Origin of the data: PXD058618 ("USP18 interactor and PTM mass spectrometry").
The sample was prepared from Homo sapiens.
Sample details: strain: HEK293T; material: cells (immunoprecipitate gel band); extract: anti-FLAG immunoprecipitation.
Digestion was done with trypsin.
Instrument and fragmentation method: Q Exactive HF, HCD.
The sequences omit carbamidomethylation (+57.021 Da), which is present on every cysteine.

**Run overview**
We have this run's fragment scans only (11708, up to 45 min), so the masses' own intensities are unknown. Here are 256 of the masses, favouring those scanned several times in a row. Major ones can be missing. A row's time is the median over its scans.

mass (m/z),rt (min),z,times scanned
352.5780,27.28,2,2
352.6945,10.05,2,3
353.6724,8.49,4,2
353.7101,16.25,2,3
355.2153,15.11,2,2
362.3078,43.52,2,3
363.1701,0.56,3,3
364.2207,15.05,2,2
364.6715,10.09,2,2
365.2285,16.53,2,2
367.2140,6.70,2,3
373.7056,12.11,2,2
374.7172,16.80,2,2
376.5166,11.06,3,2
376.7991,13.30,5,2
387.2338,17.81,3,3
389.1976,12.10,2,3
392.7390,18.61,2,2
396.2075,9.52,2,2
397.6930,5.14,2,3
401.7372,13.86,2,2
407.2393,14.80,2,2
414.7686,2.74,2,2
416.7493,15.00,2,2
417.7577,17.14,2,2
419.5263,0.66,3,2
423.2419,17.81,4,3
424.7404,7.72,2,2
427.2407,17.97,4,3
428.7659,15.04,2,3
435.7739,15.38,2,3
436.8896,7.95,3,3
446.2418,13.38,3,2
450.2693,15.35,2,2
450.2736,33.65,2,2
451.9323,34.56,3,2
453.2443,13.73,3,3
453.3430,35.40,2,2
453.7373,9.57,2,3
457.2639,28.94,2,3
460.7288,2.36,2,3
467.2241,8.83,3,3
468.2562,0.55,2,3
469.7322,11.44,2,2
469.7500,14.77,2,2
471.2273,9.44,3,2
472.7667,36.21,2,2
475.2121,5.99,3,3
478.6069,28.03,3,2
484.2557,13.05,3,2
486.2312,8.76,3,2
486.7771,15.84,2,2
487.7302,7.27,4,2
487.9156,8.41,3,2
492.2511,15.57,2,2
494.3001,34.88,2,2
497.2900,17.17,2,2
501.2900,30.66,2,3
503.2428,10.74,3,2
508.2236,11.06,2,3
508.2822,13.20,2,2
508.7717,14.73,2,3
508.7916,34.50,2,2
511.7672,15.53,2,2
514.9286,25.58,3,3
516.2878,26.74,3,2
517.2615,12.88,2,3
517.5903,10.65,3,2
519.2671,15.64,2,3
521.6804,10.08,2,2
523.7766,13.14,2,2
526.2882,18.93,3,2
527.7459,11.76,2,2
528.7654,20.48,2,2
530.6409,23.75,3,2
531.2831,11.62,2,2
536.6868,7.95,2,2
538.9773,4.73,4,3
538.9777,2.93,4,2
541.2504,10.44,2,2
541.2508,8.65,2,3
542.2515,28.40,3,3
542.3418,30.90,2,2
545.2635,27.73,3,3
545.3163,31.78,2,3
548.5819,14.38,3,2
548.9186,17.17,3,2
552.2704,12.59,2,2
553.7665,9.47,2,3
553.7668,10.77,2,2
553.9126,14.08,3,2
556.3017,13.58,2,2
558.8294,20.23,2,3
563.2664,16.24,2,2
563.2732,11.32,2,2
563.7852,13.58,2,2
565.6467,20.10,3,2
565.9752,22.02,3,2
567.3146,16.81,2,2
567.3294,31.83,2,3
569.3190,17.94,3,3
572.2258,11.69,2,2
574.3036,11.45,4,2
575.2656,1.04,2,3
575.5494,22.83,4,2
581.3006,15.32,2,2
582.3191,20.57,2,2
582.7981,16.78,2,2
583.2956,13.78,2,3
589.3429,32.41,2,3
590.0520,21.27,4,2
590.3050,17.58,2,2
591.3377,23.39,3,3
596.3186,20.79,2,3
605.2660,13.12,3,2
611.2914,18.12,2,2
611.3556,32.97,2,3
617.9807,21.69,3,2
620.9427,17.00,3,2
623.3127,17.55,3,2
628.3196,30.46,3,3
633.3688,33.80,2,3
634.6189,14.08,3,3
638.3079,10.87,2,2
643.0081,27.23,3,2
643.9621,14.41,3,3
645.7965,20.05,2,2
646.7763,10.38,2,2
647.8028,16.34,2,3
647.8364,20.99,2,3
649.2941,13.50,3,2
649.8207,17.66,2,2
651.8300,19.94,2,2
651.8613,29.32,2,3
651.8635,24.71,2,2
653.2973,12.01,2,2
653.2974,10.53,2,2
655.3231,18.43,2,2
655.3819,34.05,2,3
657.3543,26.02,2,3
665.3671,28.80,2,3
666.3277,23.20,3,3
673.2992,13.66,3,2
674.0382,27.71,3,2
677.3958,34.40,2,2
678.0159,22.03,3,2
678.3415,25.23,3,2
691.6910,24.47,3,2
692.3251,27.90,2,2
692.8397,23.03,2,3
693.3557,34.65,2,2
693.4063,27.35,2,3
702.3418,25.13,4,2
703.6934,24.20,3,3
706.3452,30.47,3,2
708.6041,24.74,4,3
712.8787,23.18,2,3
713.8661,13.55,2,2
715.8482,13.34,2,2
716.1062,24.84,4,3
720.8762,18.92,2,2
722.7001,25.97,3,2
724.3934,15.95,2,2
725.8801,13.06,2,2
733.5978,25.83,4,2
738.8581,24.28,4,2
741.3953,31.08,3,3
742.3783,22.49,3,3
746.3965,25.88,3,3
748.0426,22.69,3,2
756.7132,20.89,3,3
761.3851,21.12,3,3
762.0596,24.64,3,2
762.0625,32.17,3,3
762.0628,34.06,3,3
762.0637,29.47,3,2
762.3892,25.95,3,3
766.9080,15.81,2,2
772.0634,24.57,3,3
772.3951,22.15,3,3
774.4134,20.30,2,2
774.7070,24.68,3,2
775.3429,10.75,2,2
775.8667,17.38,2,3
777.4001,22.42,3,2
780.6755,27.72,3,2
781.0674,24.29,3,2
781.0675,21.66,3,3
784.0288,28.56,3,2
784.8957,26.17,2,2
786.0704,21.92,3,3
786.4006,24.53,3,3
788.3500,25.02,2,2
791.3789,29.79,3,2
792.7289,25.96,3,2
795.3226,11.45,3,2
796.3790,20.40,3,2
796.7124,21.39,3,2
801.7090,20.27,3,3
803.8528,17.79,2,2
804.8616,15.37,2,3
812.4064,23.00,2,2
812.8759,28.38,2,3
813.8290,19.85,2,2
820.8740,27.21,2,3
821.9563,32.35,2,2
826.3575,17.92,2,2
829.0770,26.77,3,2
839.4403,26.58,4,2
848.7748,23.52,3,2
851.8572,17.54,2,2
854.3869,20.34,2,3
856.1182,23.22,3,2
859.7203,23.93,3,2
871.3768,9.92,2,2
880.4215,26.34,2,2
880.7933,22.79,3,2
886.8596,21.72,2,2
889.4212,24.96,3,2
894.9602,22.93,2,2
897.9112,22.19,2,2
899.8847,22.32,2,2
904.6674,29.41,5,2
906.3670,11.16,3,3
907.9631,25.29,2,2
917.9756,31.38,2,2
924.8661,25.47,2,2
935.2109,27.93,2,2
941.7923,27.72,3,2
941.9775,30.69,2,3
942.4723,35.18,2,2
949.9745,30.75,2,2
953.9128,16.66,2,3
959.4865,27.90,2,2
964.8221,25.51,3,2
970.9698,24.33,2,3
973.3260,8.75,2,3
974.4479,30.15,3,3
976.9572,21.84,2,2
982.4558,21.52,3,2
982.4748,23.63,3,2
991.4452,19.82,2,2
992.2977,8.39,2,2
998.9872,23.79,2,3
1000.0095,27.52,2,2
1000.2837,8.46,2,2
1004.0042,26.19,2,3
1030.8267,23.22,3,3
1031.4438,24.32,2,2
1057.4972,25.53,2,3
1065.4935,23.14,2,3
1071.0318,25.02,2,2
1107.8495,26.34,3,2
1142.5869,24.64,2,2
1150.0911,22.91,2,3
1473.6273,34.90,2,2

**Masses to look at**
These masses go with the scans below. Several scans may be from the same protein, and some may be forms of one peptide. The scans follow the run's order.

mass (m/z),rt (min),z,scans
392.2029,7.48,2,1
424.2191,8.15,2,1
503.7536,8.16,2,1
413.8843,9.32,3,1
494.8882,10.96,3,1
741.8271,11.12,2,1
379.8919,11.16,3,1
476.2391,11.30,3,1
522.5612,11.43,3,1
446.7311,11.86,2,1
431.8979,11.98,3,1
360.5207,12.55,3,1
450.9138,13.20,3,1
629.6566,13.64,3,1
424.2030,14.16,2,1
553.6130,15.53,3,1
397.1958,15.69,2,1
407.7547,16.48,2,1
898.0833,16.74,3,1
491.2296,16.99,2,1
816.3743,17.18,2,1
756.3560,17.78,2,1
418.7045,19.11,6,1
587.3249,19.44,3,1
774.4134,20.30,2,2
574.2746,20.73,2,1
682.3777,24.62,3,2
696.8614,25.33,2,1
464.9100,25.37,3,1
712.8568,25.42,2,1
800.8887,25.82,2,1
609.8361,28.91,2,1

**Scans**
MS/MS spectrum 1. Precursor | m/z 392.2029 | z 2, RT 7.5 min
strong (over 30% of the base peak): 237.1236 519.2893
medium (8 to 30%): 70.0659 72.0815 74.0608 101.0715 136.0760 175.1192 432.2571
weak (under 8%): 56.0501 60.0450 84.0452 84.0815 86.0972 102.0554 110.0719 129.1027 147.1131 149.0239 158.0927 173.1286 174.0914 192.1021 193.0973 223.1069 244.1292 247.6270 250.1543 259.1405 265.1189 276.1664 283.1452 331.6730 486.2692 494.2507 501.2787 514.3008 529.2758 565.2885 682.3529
Peptide call: TYSGVTR - confident
From: Keratin, type II cytoskeletal 1 (KRT1, P04264) (or a close relative), a common contaminant
Fragment ions:
y1	175.1192
y2	276.1664
y4	432.2571
y5	519.2893
y6	682.3529
b2	265.1189
y1-NH3	158.0927
y2-NH3	259.1405
y5-H2O	501.2787
a1	74.0608
a2	237.1236
int SGV	244.1292
S immonium	60.0450
V immonium	72.0815
Y immonium	136.0760

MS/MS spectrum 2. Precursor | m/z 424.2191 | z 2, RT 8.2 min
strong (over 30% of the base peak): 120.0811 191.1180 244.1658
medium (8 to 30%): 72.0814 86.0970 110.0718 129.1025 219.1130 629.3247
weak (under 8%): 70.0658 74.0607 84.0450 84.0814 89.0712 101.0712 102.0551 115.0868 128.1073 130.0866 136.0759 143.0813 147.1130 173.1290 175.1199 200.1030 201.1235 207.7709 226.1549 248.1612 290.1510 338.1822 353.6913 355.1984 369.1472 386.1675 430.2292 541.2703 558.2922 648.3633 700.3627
Peptide call: FAAQGEPK - confident
From: Mitochondrial thiamine pyrophosphate carrier (SLC25A19, Q9HC21)
Fragment ions:
y1	147.1130
y2	244.1658
y4	430.2292
y5	558.2922
y6	629.3247
y7	700.3627
b2	219.1130
b3	290.1510
y1-H2O	129.1025
y1-NH3	130.0866
y2-H2O	226.1549
y3-H2O	355.1984
a2	191.1180
int AA-CO	115.0868
int AA	143.0813
int AQ	200.1030
int AQGE	386.1675
P immonium	70.0658
E-H2O immonium	84.0450
K-NH3 immonium	84.0814
Q immonium	101.0712
E immonium	102.0551
F immonium	120.0811

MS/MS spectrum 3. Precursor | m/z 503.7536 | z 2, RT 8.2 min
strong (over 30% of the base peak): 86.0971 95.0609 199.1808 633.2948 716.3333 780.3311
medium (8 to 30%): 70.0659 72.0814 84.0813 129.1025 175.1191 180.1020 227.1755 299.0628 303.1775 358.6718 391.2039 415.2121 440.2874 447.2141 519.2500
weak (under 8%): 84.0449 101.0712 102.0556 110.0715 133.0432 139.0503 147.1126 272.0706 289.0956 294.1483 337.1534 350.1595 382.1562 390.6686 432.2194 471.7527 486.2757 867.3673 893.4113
Peptide call: LLM[Oxidation]NSEQR - confident
From: Guided entry of tail-anchored proteins factor CAMLG (CAMLG, P49069)
Fragment ions:
y1	175.1191
y2	303.1775
y3	432.2194
y4	519.2500
y5	633.2948
y6	780.3311
y6^2	390.6686
y7	893.4113
y7^2	447.2141
b2	227.1755
y6-CH4SO	716.3333
y6-CH4SO^2	358.6718
y6-NH3^2	382.1562
y7-CH4SO^2	415.2121
a2	199.1808
prec-CH4SO^2	471.7527
E-H2O immonium	84.0449
L/I immonium	86.0971
Q immonium	101.0712
E immonium	102.0556

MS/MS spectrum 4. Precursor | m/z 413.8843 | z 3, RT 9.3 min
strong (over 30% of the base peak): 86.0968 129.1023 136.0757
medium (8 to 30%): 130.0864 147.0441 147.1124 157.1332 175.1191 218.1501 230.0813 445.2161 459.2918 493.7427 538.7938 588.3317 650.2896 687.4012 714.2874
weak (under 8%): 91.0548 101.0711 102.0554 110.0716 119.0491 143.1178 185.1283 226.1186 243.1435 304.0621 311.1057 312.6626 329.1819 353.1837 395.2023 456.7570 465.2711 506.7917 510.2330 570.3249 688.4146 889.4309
Peptide call: YM[Oxidation]NKVELQAK - confident
From: Keratin, type II cytoskeletal 6C (KRT6C, P48668) (or a close relative), a common contaminant
Fragment ions:
y1	147.1124
y2	218.1501
y4	459.2918
y5	588.3317
y6	687.4012
y8^2	465.2711
y9^2	538.7938
b2	311.1057
y1-H2O	129.1023
y1-NH3	130.0864
y3-NH3	329.1819
y5-H2O	570.3249
y8-NH3^2	456.7570
y9-CH4SO^2	506.7917
int NK	243.1435
L/I immonium	86.0968
Q immonium	101.0711
E immonium	102.0554
Y immonium	136.0757

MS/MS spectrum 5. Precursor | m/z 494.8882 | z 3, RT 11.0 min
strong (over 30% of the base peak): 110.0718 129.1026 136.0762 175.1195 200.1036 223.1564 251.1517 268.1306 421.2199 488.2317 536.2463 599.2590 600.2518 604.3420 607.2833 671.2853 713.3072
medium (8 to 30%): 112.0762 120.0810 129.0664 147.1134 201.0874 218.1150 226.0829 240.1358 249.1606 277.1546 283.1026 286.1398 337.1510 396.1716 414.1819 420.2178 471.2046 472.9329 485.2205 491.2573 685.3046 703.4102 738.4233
Peptide call: HIM[Dioxidation]GQNVADYM[Oxidation]R - probable
From: Large ribosomal subunit protein uL18 (RPL5, P46777)
Fragment ions:
y1	175.1195
y3	485.2205
y4	600.2518
y5	671.2853
b2	251.1517
b3	414.1819
b4	471.2046
b5	599.2590
b6	713.3072
y3-CH4SO	421.2199
y4-CH4SO	536.2463
y5-CH4SO	607.2833
b3-H2O	396.1716
a2	223.1564
int VAD	286.1398
H immonium	110.0718
Y immonium	136.0762

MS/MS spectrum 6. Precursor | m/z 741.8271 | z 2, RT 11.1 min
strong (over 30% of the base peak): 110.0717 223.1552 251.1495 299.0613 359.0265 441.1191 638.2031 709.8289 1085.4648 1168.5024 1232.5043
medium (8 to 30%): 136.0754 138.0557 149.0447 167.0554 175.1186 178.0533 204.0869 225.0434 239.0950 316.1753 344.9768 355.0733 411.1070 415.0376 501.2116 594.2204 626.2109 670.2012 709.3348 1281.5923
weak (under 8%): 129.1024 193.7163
Peptide call: HIM[Oxidation]GQNVADYM[Dioxidation]R - possible
From: Large ribosomal subunit protein uL18 (RPL5, P46777), if the peptide is right
Fragment ions:
y1	175.1186
y3	501.2116
y9	1085.4648
y10	1232.5043
b2	251.1495
y10-CH4SO	1168.5024
y11-CH4SO	1281.5923
a2	223.1552
prec-CH4SO^2	709.8289
H immonium	110.0717
Y immonium	136.0754

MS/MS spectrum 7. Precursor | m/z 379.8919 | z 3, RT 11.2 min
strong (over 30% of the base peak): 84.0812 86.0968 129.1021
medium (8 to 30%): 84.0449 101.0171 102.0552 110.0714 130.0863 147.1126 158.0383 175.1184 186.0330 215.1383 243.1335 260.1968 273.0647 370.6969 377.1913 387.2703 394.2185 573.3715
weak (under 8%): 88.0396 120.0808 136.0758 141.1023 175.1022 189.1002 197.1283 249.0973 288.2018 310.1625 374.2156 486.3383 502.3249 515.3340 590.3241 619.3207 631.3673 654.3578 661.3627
Peptide call: KQHLEIELK - confident
From: Desmoplakin (DSP, P15924)
Fragment ions:
y1	147.1126
y2	260.1968
y4	502.3249
y5	631.3673
b3	394.2185
y1-H2O	129.1021
y1-NH3	130.0863
b2-H2O^2	120.0808
b3-NH3	377.1913
b3-NH3^2	189.1002
b5-NH3	619.3207
b5-NH3^2	310.1625
prec-NH3^3	374.2156
int LE-CO	215.1383
int LE	243.1335
E-H2O immonium	84.0449
K-NH3 immonium	84.0812
L/I immonium	86.0968
E immonium	102.0552
H immonium	110.0714

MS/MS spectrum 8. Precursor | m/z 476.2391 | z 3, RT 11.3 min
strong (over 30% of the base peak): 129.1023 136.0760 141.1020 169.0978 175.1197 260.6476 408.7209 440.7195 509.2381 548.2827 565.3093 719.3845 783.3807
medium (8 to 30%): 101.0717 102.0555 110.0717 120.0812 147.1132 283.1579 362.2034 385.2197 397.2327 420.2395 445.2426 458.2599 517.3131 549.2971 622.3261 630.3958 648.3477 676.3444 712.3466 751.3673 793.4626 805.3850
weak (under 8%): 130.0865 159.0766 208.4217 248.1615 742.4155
Peptide call: LRDYQELM[Oxidation]NTK - confident
From: Keratin, type II cytoskeletal 1 (KRT1, P04264) (or a close relative), a common contaminant
Fragment ions:
y1	147.1132
y2	248.1615
y3	362.2034
y4	509.2381
y5	622.3261
y6	751.3673
b3	385.2197
b4	548.2827
b5	676.3444
b6	805.3850
y1-H2O	129.1023
y1-NH3	130.0865
y4-CH4SO	445.2426
a5	648.3477
Q immonium	101.0717
E immonium	102.0555
Y immonium	136.0760

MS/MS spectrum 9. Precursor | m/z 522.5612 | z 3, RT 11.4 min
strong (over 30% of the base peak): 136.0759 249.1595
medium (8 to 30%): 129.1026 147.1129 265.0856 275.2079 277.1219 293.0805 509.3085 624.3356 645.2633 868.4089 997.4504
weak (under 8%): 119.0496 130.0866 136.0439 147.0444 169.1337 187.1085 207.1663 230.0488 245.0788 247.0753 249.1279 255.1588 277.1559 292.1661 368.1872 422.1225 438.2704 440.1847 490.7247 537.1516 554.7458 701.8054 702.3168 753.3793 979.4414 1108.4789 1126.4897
Peptide call: YLM[Dioxidation]EEDEDAYKK - probable
From: Large ribosomal subunit protein uL18 (RPL5, P46777)
Fragment ions:
y1	147.1129
y2	275.2079
y3	438.2704
y4	509.3085
y4^2	255.1588
y5	624.3356
y6	753.3793
y7	868.4089
y8	997.4504
y9	1126.4897
y10^2	645.2633
y11^2	701.8054
b2	277.1559
b3	440.1847
y1-H2O	129.1026
y1-NH3	130.0866
y6-H2O^2	368.1872
y8-H2O	979.4414
y9-H2O	1108.4789
y9-H2O^2	554.7458
a2	249.1595
int ED	245.0788
int LM[Dioxidation]-CO	249.1279
int M[Dioxidation]E-CO	265.0856
int LM[Dioxidation]	277.1219
int YK	292.1661
int M[Dioxidation]E	293.0805
int M[Dioxidation]EE	422.1225
int M[Dioxidation]EED	537.1516
Y immonium	136.0759

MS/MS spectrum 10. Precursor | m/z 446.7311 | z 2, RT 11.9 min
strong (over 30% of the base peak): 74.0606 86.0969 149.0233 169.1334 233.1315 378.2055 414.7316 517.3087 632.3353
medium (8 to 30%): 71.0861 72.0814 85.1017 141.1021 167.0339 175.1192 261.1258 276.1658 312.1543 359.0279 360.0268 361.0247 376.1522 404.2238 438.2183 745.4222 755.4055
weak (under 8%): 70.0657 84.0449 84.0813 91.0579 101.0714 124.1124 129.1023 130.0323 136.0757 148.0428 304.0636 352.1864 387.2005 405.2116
Peptide call: M[Oxidation]IDIQTR - confident
From: 18S rRNA (guanine-N(7))-methyltransferase (BUD23, O43709)
Fragment ions:
y1	175.1192
y2	276.1658
y3	404.2238
y4	517.3087
y5	632.3353
y6	745.4222
b2	261.1258
b3	376.1522
y3-NH3	387.2005
b3-CH4SO	312.1543
a2	233.1315
prec-CH4SO^2	414.7316
prec-NH3^2	438.2183
T immonium	74.0606
Q-NH3 immonium	84.0449
L/I immonium	86.0969
Q immonium	101.0714

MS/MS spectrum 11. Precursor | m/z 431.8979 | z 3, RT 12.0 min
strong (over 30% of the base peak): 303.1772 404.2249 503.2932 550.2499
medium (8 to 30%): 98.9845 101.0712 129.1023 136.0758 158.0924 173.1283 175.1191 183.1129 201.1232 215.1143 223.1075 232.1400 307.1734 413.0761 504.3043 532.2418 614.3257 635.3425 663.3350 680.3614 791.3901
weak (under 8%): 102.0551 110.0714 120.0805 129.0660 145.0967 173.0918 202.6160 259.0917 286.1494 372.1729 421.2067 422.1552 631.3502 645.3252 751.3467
Peptide call: KYEELQVTAGR - confident
From: Keratin, type II cytoskeletal 6C (KRT6C, P48668) (or a close relative), a common contaminant
Fragment ions:
y1	175.1191
y2	232.1400
y3	303.1772
y4	404.2249
y4^2	202.6160
y5	503.2932
y6	631.3502
b3	421.2067
b4	550.2499
b5	663.3350
b6	791.3901
y1-NH3	158.0924
y2-NH3	215.1143
y3-NH3	286.1494
y6-NH3	614.3257
y6-H2O^2	307.1734
b4-H2O	532.2418
b5-H2O	645.3252
a5	635.3425
int AG	129.0660
int TA-CO	145.0967
int TA	173.0918
int VT-CO	173.1283
int VT-H2O	183.1129
int VT	201.1232
int EE	259.0917
int EEL	372.1729
int YEE	422.1552
Q immonium	101.0712
E immonium	102.0551
Y immonium	136.0758

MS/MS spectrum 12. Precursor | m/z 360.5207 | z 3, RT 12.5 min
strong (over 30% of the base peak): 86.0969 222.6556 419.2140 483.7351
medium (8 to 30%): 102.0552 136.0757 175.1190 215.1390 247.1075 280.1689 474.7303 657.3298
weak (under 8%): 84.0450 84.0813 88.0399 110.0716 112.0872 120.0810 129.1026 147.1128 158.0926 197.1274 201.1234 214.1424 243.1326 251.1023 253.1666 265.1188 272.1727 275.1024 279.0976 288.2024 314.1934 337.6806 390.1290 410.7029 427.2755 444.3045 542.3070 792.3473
Peptide call: LEYDDLRR - confident
From: Desmoplakin (DSP, P15924)
Fragment ions:
y1	175.1190
y3	444.3045
y3^2	222.6556
y4^2	280.1689
y5^2	337.6806
y6^2	419.2140
y7^2	483.7351
b2	243.1326
y1-NH3	158.0926
y2-NH3	314.1934
y3-NH3	427.2755
y3-NH3^2	214.1424
y4-NH3	542.3070
y5-NH3	657.3298
y6-NH3^2	410.7029
y7-H2O^2	474.7303
a2	215.1390
int YD-CO	251.1023
int YD	279.0976
E-H2O immonium	84.0450
L/I immonium	86.0969
D immonium	88.0399
E immonium	102.0552
R-NH3 immonium	112.0872
Y immonium	136.0757

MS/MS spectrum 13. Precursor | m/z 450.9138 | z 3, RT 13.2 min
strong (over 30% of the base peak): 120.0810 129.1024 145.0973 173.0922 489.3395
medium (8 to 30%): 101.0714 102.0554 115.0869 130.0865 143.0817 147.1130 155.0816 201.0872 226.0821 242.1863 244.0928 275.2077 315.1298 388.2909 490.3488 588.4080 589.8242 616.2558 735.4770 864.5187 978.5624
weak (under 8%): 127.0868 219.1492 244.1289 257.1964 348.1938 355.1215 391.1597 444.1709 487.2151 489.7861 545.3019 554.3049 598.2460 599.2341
Peptide call: TAAENEFVTLKK - confident
From: Keratin, type II cytoskeletal 6C (KRT6C, P48668) (or a close relative), a common contaminant
Fragment ions:
y1	147.1130
y2	275.2077
y3	388.2909
y4	489.3395
y5	588.4080
y6	735.4770
y7	864.5187
y8	978.5624
y8^2	489.7861
y9^2	554.3049
y10^2	589.8242
b2	173.0922
b3	244.1289
b5	487.2151
b6	616.2558
y1-H2O	129.1024
y1-NH3	130.0865
y2-H2O	257.1964
y9-H2O^2	545.3019
b2-H2O	155.0816
b6-H2O	598.2460
b6-NH3	599.2341
a2	145.0973
int AA-CO	115.0869
int AA	143.0817
int AE	201.0872
int EN-H2O	226.0821
int LK	242.1863
int EN	244.0928
int AEN	315.1298
int FVT	348.1938
int NEF	391.1597
int AENE	444.1709
E immonium	102.0554
F immonium	120.0810

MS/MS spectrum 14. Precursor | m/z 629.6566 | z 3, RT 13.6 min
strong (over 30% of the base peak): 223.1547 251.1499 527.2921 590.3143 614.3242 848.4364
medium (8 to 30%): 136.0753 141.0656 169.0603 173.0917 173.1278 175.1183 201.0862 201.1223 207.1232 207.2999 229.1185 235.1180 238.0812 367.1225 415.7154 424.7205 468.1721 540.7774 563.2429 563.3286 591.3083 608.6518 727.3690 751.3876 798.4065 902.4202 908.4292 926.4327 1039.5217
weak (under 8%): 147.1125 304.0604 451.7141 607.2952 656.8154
Peptide call: HLAQLM[Oxidation]ESIPHSPGPTR - confident
From: Glutaminyl-peptide cyclotransferase-like protein (QPCTL, Q9NXS2)
Fragment ions:
y1	175.1183
y5	527.2921
y6	614.3242
y7	751.3876
y8	848.4364
y8^2	424.7205
b2	251.1499
b5	563.3286
b8	926.4327
b9	1039.5217
y8-H2O^2	415.7154
b8-H2O	908.4292
a2	223.1547
int SI-CO	173.1278
int SI	201.1223
int PH-CO	207.1232
int PH	235.1180

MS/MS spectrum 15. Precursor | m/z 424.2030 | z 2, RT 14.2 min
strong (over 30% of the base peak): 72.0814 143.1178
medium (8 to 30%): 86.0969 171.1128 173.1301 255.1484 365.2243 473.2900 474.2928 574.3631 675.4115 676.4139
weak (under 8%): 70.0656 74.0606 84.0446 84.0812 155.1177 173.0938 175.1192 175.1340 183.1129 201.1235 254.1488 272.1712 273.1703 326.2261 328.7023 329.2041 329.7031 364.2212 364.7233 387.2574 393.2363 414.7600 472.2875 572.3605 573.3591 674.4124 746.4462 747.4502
Peptide call: no reliable match

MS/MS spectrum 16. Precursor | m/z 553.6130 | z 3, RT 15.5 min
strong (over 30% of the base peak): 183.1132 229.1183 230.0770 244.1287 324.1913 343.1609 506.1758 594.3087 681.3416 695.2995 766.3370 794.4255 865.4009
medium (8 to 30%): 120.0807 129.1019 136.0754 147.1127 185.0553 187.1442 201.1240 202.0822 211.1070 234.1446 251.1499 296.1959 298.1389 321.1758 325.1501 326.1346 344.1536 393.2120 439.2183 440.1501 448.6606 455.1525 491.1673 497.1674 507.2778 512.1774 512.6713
Peptide call: LHEDAEAVLSSSVSSK - confident
From: Mitochondrial coenzyme A transporter SLC25A42 (SLC25A42, Q86VD7)
Fragment ions:
y1	147.1127
y2	234.1446
y3	321.1758
y5	507.2778
y6	594.3087
y7	681.3416
y8	794.4255
b2	251.1499
b6	695.2995
b7	766.3370
b8	865.4009
y1-H2O	129.1019

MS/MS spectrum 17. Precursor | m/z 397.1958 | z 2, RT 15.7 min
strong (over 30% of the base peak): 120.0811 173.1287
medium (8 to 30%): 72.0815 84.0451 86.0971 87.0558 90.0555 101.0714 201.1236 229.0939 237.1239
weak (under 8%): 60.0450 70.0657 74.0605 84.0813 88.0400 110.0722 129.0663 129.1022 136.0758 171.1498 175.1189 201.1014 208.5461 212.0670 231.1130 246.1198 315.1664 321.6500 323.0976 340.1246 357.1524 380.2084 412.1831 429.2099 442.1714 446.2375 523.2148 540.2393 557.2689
Peptide call: SLNNQFA - probable
From: Keratin, type II cytoskeletal 1 (KRT1, P04264) (or a close relative), a common contaminant
Fragment ions:
y1	90.0555
y2	237.1239
b2	201.1236
b3	315.1664
b4	429.2099
b5	557.2689
b4-NH3	412.1831
b5-NH3	540.2393
a1	60.0450
a2	173.1287
int NN	229.0939
int NNQ	357.1524
Q-NH3 immonium	84.0451
L/I immonium	86.0971
N immonium	87.0558
Q immonium	101.0714
F immonium	120.0811

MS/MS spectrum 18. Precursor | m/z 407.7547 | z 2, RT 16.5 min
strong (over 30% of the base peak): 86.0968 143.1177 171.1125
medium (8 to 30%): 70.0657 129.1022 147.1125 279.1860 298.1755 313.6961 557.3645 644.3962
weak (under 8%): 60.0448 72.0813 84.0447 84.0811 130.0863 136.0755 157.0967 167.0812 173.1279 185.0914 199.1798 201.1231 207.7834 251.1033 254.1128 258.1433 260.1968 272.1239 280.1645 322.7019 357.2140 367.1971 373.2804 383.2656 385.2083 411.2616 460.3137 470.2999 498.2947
Peptide call: GLSPSLLK - probable
From: Mitochondrial thiamine pyrophosphate carrier (SLC25A19, Q9HC21)
Fragment ions:
y1	147.1125
y2	260.1968
y3	373.2804
y4	460.3137
y5	557.3645
y5^2	279.1860
y6	644.3962
y6^2	322.7019
b2	171.1125
b3	258.1433
y1-H2O	129.1022
y1-NH3	130.0863
y6-H2O^2	313.6961
a2	143.1177
int SP-CO	157.0967
int SP-H2O	167.0812
int LS-CO	173.1279
int SP	185.0914
int LS	201.1231
int SPS-H2O	254.1128
int SPS	272.1239
int LSP-H2O	280.1645
int LSP	298.1755
int LSPS	385.2083
int PSLL	411.2616
S immonium	60.0448
P immonium	70.0657
K-NH3 immonium	84.0811
L/I immonium	86.0968

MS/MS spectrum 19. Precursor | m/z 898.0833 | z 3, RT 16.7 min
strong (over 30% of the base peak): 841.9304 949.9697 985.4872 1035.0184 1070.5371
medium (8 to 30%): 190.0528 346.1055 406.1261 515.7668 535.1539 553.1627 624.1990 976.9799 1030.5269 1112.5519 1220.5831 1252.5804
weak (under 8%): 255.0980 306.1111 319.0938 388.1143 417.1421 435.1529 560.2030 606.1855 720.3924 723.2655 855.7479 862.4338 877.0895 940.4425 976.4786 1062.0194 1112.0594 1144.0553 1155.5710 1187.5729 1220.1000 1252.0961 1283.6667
Peptide call: [Acetyl]-M[Oxidation]ESM[Oxidation]AVATDGGERPGVPAGSGLSASQR - probable
From: Guided entry of tail-anchored proteins factor CAMLG (CAMLG, P49069)
Fragment ions:
y9	862.4338
y11	1030.5269
y11^2	515.7668
y14	1283.6667
y15^2	720.3924
y18^2	841.9304
y20^2	949.9697
y21^2	985.4872
y22^2	1035.0184
y23^2	1070.5371
y24^2	1144.0553
y25^2	1187.5729
y26^2	1252.0961
b1	190.0528
b2	319.0938
b3	406.1261
b4	553.1627
b5	624.1990
b6	723.2655
y21-H2O^2	976.4786
y21-NH3^2	976.9799
y23-NH3^2	1062.0194
y24-CH4SO^2	1112.0594
y25-CH4SO^2	1155.5710
y26-CH4SO^2	1220.1000
b2-CH4SO	255.0980
b3-H2O	388.1143
b4-H2O	535.1539
b5-CH4SO	560.2030
b5-H2O	606.1855
int SM[Oxidation]A	306.1111
int ESM[Oxidation]A	435.1529
y24-CH4SO^2 M+1	1112.5519

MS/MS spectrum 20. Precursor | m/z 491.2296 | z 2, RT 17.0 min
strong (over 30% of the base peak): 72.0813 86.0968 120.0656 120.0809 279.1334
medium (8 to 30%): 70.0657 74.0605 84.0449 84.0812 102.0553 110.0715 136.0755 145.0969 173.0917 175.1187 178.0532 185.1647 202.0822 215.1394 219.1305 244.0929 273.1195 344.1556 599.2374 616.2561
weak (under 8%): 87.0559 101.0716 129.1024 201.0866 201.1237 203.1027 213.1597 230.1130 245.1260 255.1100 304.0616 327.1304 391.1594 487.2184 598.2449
Against scan 13, the neutral mass is about 369.27 Da lighter. Shared peaks include that scan's b2, b5 and b6. Moved by the same mass: scan 13's y4 to 120.0656 (y1 here), y5 to 219.1305 (y2 here).
Peptide call: TAAENEFVT - confident
From: Keratin, type II cytoskeletal 6C (KRT6C, P48668) (or a close relative), a common contaminant
Fragment ions:
y1	120.0656
y2	219.1305
b2	173.0917
b5	487.2184
b6	616.2561
y1-H2O	102.0553
y2-H2O	201.1237
b6-H2O	598.2449
b6-NH3	599.2374
a1	74.0605
a2	145.0969
int AE	201.0866
int EN	244.0929
int NEF	391.1594
V immonium	72.0813
E-H2O immonium	84.0449
N immonium	87.0559
F immonium	120.0809

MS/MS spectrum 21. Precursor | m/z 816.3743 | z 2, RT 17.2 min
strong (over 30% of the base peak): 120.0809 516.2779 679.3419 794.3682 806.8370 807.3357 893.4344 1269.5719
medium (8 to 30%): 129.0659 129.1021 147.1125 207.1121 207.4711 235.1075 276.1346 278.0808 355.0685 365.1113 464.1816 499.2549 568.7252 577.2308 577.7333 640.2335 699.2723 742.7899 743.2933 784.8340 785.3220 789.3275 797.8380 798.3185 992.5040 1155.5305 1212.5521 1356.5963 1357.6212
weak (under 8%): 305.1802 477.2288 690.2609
Peptide call: AGFSGGM[Dioxidation]VVDYPNSAK - probable
From: 18S rRNA (guanine-N(7))-methyltransferase (BUD23, O43709)
Fragment ions:
y1	147.1125
y3	305.1802
y5	516.2779
y6	679.3419
y7	794.3682
y8	893.4344
y9	992.5040
y10	1155.5305
y11	1212.5521
y12	1269.5719
y13	1356.5963
b2	129.0659
b3	276.1346
b7	640.2335
y1-H2O	129.1021
y5-NH3	499.2549
int FS-CO	207.1121
int FS	235.1075
int GGM[Dioxidation]	278.0808
int SGGM[Dioxidation]	365.1113
F immonium	120.0809

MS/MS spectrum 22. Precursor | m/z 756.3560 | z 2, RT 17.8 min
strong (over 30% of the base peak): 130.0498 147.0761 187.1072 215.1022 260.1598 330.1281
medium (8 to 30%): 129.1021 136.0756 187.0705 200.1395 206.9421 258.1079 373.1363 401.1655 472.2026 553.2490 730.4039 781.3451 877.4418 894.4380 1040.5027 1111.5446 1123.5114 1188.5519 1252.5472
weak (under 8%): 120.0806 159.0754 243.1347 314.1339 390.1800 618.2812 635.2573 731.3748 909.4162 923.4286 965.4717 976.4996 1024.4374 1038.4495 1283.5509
Peptide call: DVDAAYM[Oxidation]NKVELQ - confident
From: Keratin, type II cytoskeletal 6C (KRT6C, P48668) (or a close relative), a common contaminant
Fragment ions:
y1	147.0761
y2	260.1598
y6	730.4039
y7	877.4418
y8	1040.5027
y9	1111.5446
b2	215.1022
b3	330.1281
b4	401.1655
b5	472.2026
b9	1024.4374
b10	1123.5114
b11	1252.5472
y1-NH3	130.0498
y2-NH3	243.1347
b10-H2O^2	553.2490
b11-CH4SO	1188.5519
a2	187.1072
int DA-CO	159.0754
int DA	187.0705
int DAA	258.1079
int M[Oxidation]NK	390.1800
Y immonium	136.0756

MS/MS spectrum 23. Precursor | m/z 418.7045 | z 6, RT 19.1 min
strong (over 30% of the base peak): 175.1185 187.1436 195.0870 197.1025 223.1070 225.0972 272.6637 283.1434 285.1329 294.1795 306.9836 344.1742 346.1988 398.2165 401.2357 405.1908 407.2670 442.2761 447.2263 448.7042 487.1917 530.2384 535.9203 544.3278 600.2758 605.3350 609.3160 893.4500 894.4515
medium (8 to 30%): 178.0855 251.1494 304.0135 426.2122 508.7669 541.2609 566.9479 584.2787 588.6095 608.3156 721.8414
Peptide call: FYSHM[Oxidation]VRPGDLTGHSDFHLFK - probable
From: Eukaryotic translation initiation factor 4E type 2 (EIF4E2, O60573)
Fragment ions:
y2	294.1795
y3	407.2670
y4	544.3278
y4^2	272.6637
y5^2	346.1988
y7	893.4500
y7^2	447.2263
y8^3	344.1742
y16^3	609.3160
a2	283.1434
int FHL	398.2165
int HSDF	487.1917
int PGDLTG	541.2609
y7 M+1	894.4515

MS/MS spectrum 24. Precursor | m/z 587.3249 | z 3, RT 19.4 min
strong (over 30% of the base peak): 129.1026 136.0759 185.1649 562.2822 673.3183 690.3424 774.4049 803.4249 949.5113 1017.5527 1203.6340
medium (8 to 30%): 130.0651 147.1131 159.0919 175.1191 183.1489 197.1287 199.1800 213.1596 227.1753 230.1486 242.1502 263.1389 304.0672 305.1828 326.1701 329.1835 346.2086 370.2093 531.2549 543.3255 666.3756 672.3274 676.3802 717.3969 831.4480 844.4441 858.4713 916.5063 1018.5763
Peptide call: VLDTKWTLLQEQGTK - confident
From: Keratin, type II cytoskeletal 6C (KRT6C, P48668) (or a close relative), a common contaminant
Fragment ions:
y1	147.1131
y3	305.1828
y5	562.2822
y6	690.3424
y7	803.4249
y8	916.5063
y9	1017.5527
y10	1203.6340
y11^2	666.3756
y13^2	774.4049
b2	213.1596
b7	844.4441
y1-H2O	129.1026
y2-H2O	230.1486
y6-H2O	672.3274
y6-NH3	673.3183
a2	185.1649
int LL-CO	199.1800
int LL	227.1753
int LQ	242.1502
int DTKW	531.2549
W immonium	159.0919

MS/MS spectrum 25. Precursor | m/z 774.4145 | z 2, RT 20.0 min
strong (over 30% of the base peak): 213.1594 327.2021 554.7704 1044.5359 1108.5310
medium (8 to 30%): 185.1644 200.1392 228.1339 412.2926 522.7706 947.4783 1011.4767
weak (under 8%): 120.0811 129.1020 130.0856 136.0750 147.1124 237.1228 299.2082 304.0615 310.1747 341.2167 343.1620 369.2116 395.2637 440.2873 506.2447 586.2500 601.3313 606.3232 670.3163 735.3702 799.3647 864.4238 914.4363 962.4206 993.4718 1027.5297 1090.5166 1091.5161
Peptide call: VLNLPPNTIM[Oxidation]EYK - probable
From: Eukaryotic translation initiation factor 4E type 2 (EIF4E2, O60573)
Fragment ions:
y1	147.1124
y2	310.1747
y4	586.2500
y7	914.4363
y8	1011.4767
y8^2	506.2447
y9	1108.5310
y9^2	554.7704
b2	213.1594
b3	327.2021
b4	440.2873
y1-H2O	129.1020
y1-NH3	130.0856
y8-CH4SO	947.4783
y8-H2O	993.4718
y9-CH4SO	1044.5359
y9-H2O	1090.5166
y9-NH3	1091.5161
y9-CH4SO^2	522.7706
a2	185.1644
a3	299.2082
a4	412.2926
int LN-CO	200.1392
int LN	228.1339
int LNL	341.2167
Y immonium	136.0750

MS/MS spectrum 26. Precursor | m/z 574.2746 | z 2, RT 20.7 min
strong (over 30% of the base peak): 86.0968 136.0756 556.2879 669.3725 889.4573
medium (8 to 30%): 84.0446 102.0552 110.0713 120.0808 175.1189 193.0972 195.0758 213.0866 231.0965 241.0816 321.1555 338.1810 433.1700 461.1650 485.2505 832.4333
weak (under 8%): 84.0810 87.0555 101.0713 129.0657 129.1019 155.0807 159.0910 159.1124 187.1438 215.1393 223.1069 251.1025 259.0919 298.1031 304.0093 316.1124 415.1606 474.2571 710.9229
Peptide call: EEGYLAFYR - confident
From: Solute carrier family 25 member 33 (SLC25A33, Q9BSK2)
Fragment ions:
y1	175.1189
y2	338.1810
y3	485.2505
y4	556.2879
y5	669.3725
y6	832.4333
y7	889.4573
b2	259.0919
b3	316.1124
y2-NH3	321.1555
b2-H2O	241.0816
b3-H2O	298.1031
b4-H2O	461.1650
a1	102.0552
a2	231.0965
E-H2O immonium	84.0446
L/I immonium	86.0968
F immonium	120.0808
Y immonium	136.0756

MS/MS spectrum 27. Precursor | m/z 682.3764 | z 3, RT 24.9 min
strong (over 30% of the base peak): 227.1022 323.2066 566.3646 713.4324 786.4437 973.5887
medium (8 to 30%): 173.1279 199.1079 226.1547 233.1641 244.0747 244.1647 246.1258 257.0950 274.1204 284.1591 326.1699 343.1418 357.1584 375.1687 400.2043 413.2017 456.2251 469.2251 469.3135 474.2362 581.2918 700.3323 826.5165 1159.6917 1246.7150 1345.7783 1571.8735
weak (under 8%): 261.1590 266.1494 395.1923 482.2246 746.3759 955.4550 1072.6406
Peptide call: no peptide assigned

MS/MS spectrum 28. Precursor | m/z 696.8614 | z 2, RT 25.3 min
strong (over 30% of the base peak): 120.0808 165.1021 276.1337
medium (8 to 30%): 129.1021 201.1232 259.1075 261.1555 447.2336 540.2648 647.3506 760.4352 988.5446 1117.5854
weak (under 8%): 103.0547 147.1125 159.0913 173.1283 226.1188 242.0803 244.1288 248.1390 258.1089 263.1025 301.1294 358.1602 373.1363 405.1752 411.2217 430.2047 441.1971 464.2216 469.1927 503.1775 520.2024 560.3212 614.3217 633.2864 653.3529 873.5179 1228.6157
Peptide call: FQEDIISIWNK - confident
From: Eukaryotic translation initiation factor 4E type 2 (EIF4E2, O60573)
Fragment ions:
y1	147.1125
y2	261.1555
y3	447.2336
y4	560.3212
y5	647.3506
y6	760.4352
y7	873.5179
y8	988.5446
y9	1117.5854
b2	276.1337
b3	405.1752
b4	520.2024
b5	633.2864
y1-H2O	129.1021
y2-NH3	244.1288
y3-NH3	430.2047
y10-H2O^2	614.3217
b2-NH3	259.1075
b4-NH3	503.1775
a2	248.1390
int IS-CO	173.1283
int IS	201.1232
int QE	258.1089
int WN	301.1294
int EDI	358.1602
int QED	373.1363
F immonium	120.0808
W immonium	159.0913

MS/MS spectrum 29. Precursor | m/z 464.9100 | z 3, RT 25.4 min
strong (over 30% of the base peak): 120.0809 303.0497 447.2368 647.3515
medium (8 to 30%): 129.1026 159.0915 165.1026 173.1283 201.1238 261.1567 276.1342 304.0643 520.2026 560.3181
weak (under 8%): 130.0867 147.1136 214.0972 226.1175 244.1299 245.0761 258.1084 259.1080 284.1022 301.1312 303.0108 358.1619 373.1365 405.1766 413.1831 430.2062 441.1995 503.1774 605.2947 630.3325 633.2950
The same neutral mass as scan 28, at another charge and at about the same time. The peaks in common include that scan's b3, b4, b5, y1, y2, y3, y4 and y5.
Peptide call: FQEDIISIWNK - confident
From: Eukaryotic translation initiation factor 4E type 2 (EIF4E2, O60573)
Fragment ions:
y1	147.1136
y2	261.1567
y3	447.2368
y4	560.3181
y5	647.3515
b2	276.1342
b3	405.1766
b4	520.2026
b5	633.2950
y1-H2O	129.1026
y1-NH3	130.0867
y2-NH3	244.1299
y3-NH3	430.2062
y5-NH3	630.3325
b2-NH3	259.1080
b4-NH3	503.1774
a5	605.2947
int IS-CO	173.1283
int IS	201.1238
int ED	245.0761
int QE	258.1084
int WN	301.1312
int EDI	358.1619
int QED	373.1365
F immonium	120.0809
W immonium	159.0915

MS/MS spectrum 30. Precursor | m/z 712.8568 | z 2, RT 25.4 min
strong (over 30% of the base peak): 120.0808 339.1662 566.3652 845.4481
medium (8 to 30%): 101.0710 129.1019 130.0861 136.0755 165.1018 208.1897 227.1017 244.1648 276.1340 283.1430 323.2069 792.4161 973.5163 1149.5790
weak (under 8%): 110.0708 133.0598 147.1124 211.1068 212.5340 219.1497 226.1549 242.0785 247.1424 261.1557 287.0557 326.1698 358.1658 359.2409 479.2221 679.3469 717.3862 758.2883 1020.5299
Relative to scan 28, the neutral mass is about 31.99 Da heavier. Shared peaks include scan 28's b2, y1 and y2. Shifted by that mass: that scan's y3 to 479.2221, y5 to 679.3469, y6 to 792.4161, y8 to 1020.5299, y9 to 1149.5790.
Peptide call: FQEDIISIW[Dioxidation]NK - probable
From: Eukaryotic translation initiation factor 4E type 2 (EIF4E2, O60573)
Fragment ions:
y1	147.1124
y2	261.1557
y3	479.2221
y5	679.3469
y6	792.4161
y8	1020.5299
y9	1149.5790
b2	276.1340
y1-H2O	129.1019
y1-NH3	130.0861
Q immonium	101.0710
F immonium	120.0808

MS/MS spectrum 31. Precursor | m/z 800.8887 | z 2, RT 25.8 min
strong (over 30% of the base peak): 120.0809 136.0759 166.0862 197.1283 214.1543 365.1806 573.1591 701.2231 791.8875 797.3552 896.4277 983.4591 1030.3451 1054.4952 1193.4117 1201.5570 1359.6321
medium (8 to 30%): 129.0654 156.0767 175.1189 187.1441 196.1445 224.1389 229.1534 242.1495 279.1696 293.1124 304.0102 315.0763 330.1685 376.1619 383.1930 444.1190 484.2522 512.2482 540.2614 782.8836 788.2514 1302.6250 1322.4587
Peptide call: QIGTFASVEQFW[Dioxidation]R - probable
From: Eukaryotic translation initiation factor 4E type 2 (EIF4E2, O60573)
Fragment ions:
y1	175.1189
y3	540.2614
y5	797.3552
y6	896.4277
y7	983.4591
y8	1054.4952
y9	1201.5570
y10	1302.6250
y11	1359.6321
b2	242.1495
y2-NH3	376.1619
b2-H2O	224.1389
b4-NH3	383.1930
a2	214.1543
prec-H2O^2	791.8875
F immonium	120.0809

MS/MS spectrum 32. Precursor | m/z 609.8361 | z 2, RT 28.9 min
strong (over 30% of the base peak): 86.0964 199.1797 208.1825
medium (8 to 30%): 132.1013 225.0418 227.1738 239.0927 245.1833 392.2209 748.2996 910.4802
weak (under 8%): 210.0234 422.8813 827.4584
Peptide call: LISPESTVM[Oxidation]LL - likely
From: Desmoplakin (DSP, P15924), if the peptide is right
Fragment ions:
y1	132.1013
y2	245.1833
y3	392.2209
b2	227.1738
b8	827.4584
b9-CH4SO	910.4802
a2	199.1797
L/I immonium	86.0964

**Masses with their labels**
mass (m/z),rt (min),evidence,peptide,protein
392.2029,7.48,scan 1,TYSGVTR,"KRT1 (or a close relative), a contaminant"
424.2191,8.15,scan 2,FAAQGEPK,SLC25A19
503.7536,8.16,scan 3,LLM[Oxidation]NSEQR,CAMLG
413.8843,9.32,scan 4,YM[Oxidation]NKVELQAK,"KRT6C (or a close relative), a contaminant"
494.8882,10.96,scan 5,HIM[Dioxidation]GQNVADYM[Oxidation]R,RPL5
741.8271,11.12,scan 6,HIM[Oxidation]GQNVADYM[Dioxidation]R (only a guess),"RPL5, if the peptide is right"
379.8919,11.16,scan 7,KQHLEIELK,DSP
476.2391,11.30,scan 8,LRDYQELM[Oxidation]NTK,"KRT1 (or a close relative), a contaminant"
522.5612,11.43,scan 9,YLM[Dioxidation]EEDEDAYKK,RPL5
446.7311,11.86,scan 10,M[Oxidation]IDIQTR,BUD23
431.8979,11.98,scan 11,KYEELQVTAGR,"KRT6C (or a close relative), a contaminant"
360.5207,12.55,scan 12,LEYDDLRR,DSP
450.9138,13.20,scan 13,TAAENEFVTLKK,"KRT6C (or a close relative), a contaminant"
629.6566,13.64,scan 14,HLAQLM[Oxidation]ESIPHSPGPTR,QPCTL
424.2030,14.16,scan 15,unassigned,-
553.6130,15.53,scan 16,LHEDAEAVLSSSVSSK,SLC25A42
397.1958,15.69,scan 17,SLNNQFA,"KRT1 (or a close relative), a contaminant"
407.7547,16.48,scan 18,GLSPSLLK,SLC25A19
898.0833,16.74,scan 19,[Acetyl]-M[Oxidation]ESM[Oxidation]AVATDGGERPGVPAGSGLSASQR,CAMLG
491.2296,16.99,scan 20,TAAENEFVT,"KRT6C (or a close relative), a contaminant"
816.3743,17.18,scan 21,AGFSGGM[Dioxidation]VVDYPNSAK,BUD23
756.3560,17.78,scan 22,DVDAAYM[Oxidation]NKVELQ,"KRT6C (or a close relative), a contaminant"
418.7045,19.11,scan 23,FYSHM[Oxidation]VRPGDLTGHSDFHLFK,EIF4E2
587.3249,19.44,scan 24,VLDTKWTLLQEQGTK,"KRT6C (or a close relative), a contaminant"
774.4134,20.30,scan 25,VLNLPPNTIM[Oxidation]EYK,EIF4E2
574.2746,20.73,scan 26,EEGYLAFYR,SLC25A33
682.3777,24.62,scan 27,unassigned,-
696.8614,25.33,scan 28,FQEDIISIWNK,EIF4E2
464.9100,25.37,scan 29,FQEDIISIWNK,EIF4E2
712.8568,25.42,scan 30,FQEDIISIW[Dioxidation]NK,EIF4E2
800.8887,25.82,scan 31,QIGTFASVEQFW[Dioxidation]R,EIF4E2
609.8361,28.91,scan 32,LISPESTVM[Oxidation]LL (uncertain),"DSP, if the peptide is right"

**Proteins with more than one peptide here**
- Scans 1, 8 and 17: 3 peptides of Keratin, type II cytoskeletal 1 (KRT1, P04264), a common contaminant. These scans cover residues 186-192, 462-472 and 638-644 of its 644 residues.
- Scans 2 and 18: 2 peptides of Mitochondrial thiamine pyrophosphate carrier (SLC25A19, Q9HC21). These scans cover residues 146-153 and 284-291 of its 320 residues.
- Scans 3 and 19: 2 peptides of Guided entry of tail-anchored proteins factor CAMLG (CAMLG, P49069). These scans cover residues 1-27 and 36-43 of its 296 residues.
- Scans 4, 11, 13, 20, 22 and 24: 6 peptides of Keratin, type II cytoskeletal 6C (KRT6C, P48668), a common contaminant. These scans cover residues 190-204, 261-287 and 359-369 of its 564 residues. Each could also come from a close relative.
- Scans 5 and 9: 2 peptides of Large ribosomal subunit protein uL18 (RPL5, P46777). These scans cover residues 198-221 of its 297 residues. Scan 6 may belong here too.
- Scans 7 and 12: 2 peptides of Desmoplakin (DSP, P15924). These scans cover residues 1288-1296 and 1729-1736 of its 2871 residues. Scan 32 may belong here too.
- Scans 10 and 21: 2 peptides of 18S rRNA (guanine-N(7))-methyltransferase (BUD23, O43709). These scans cover residues 32-38 and 181-196 of its 281 residues.
- Scans 23, 25, 28, 29, 30 and 31: 4 peptides of Eukaryotic translation initiation factor 4E type 2 (EIF4E2, O60573). These scans cover residues 84-117, 175-185 and 203-215 of its 245 residues.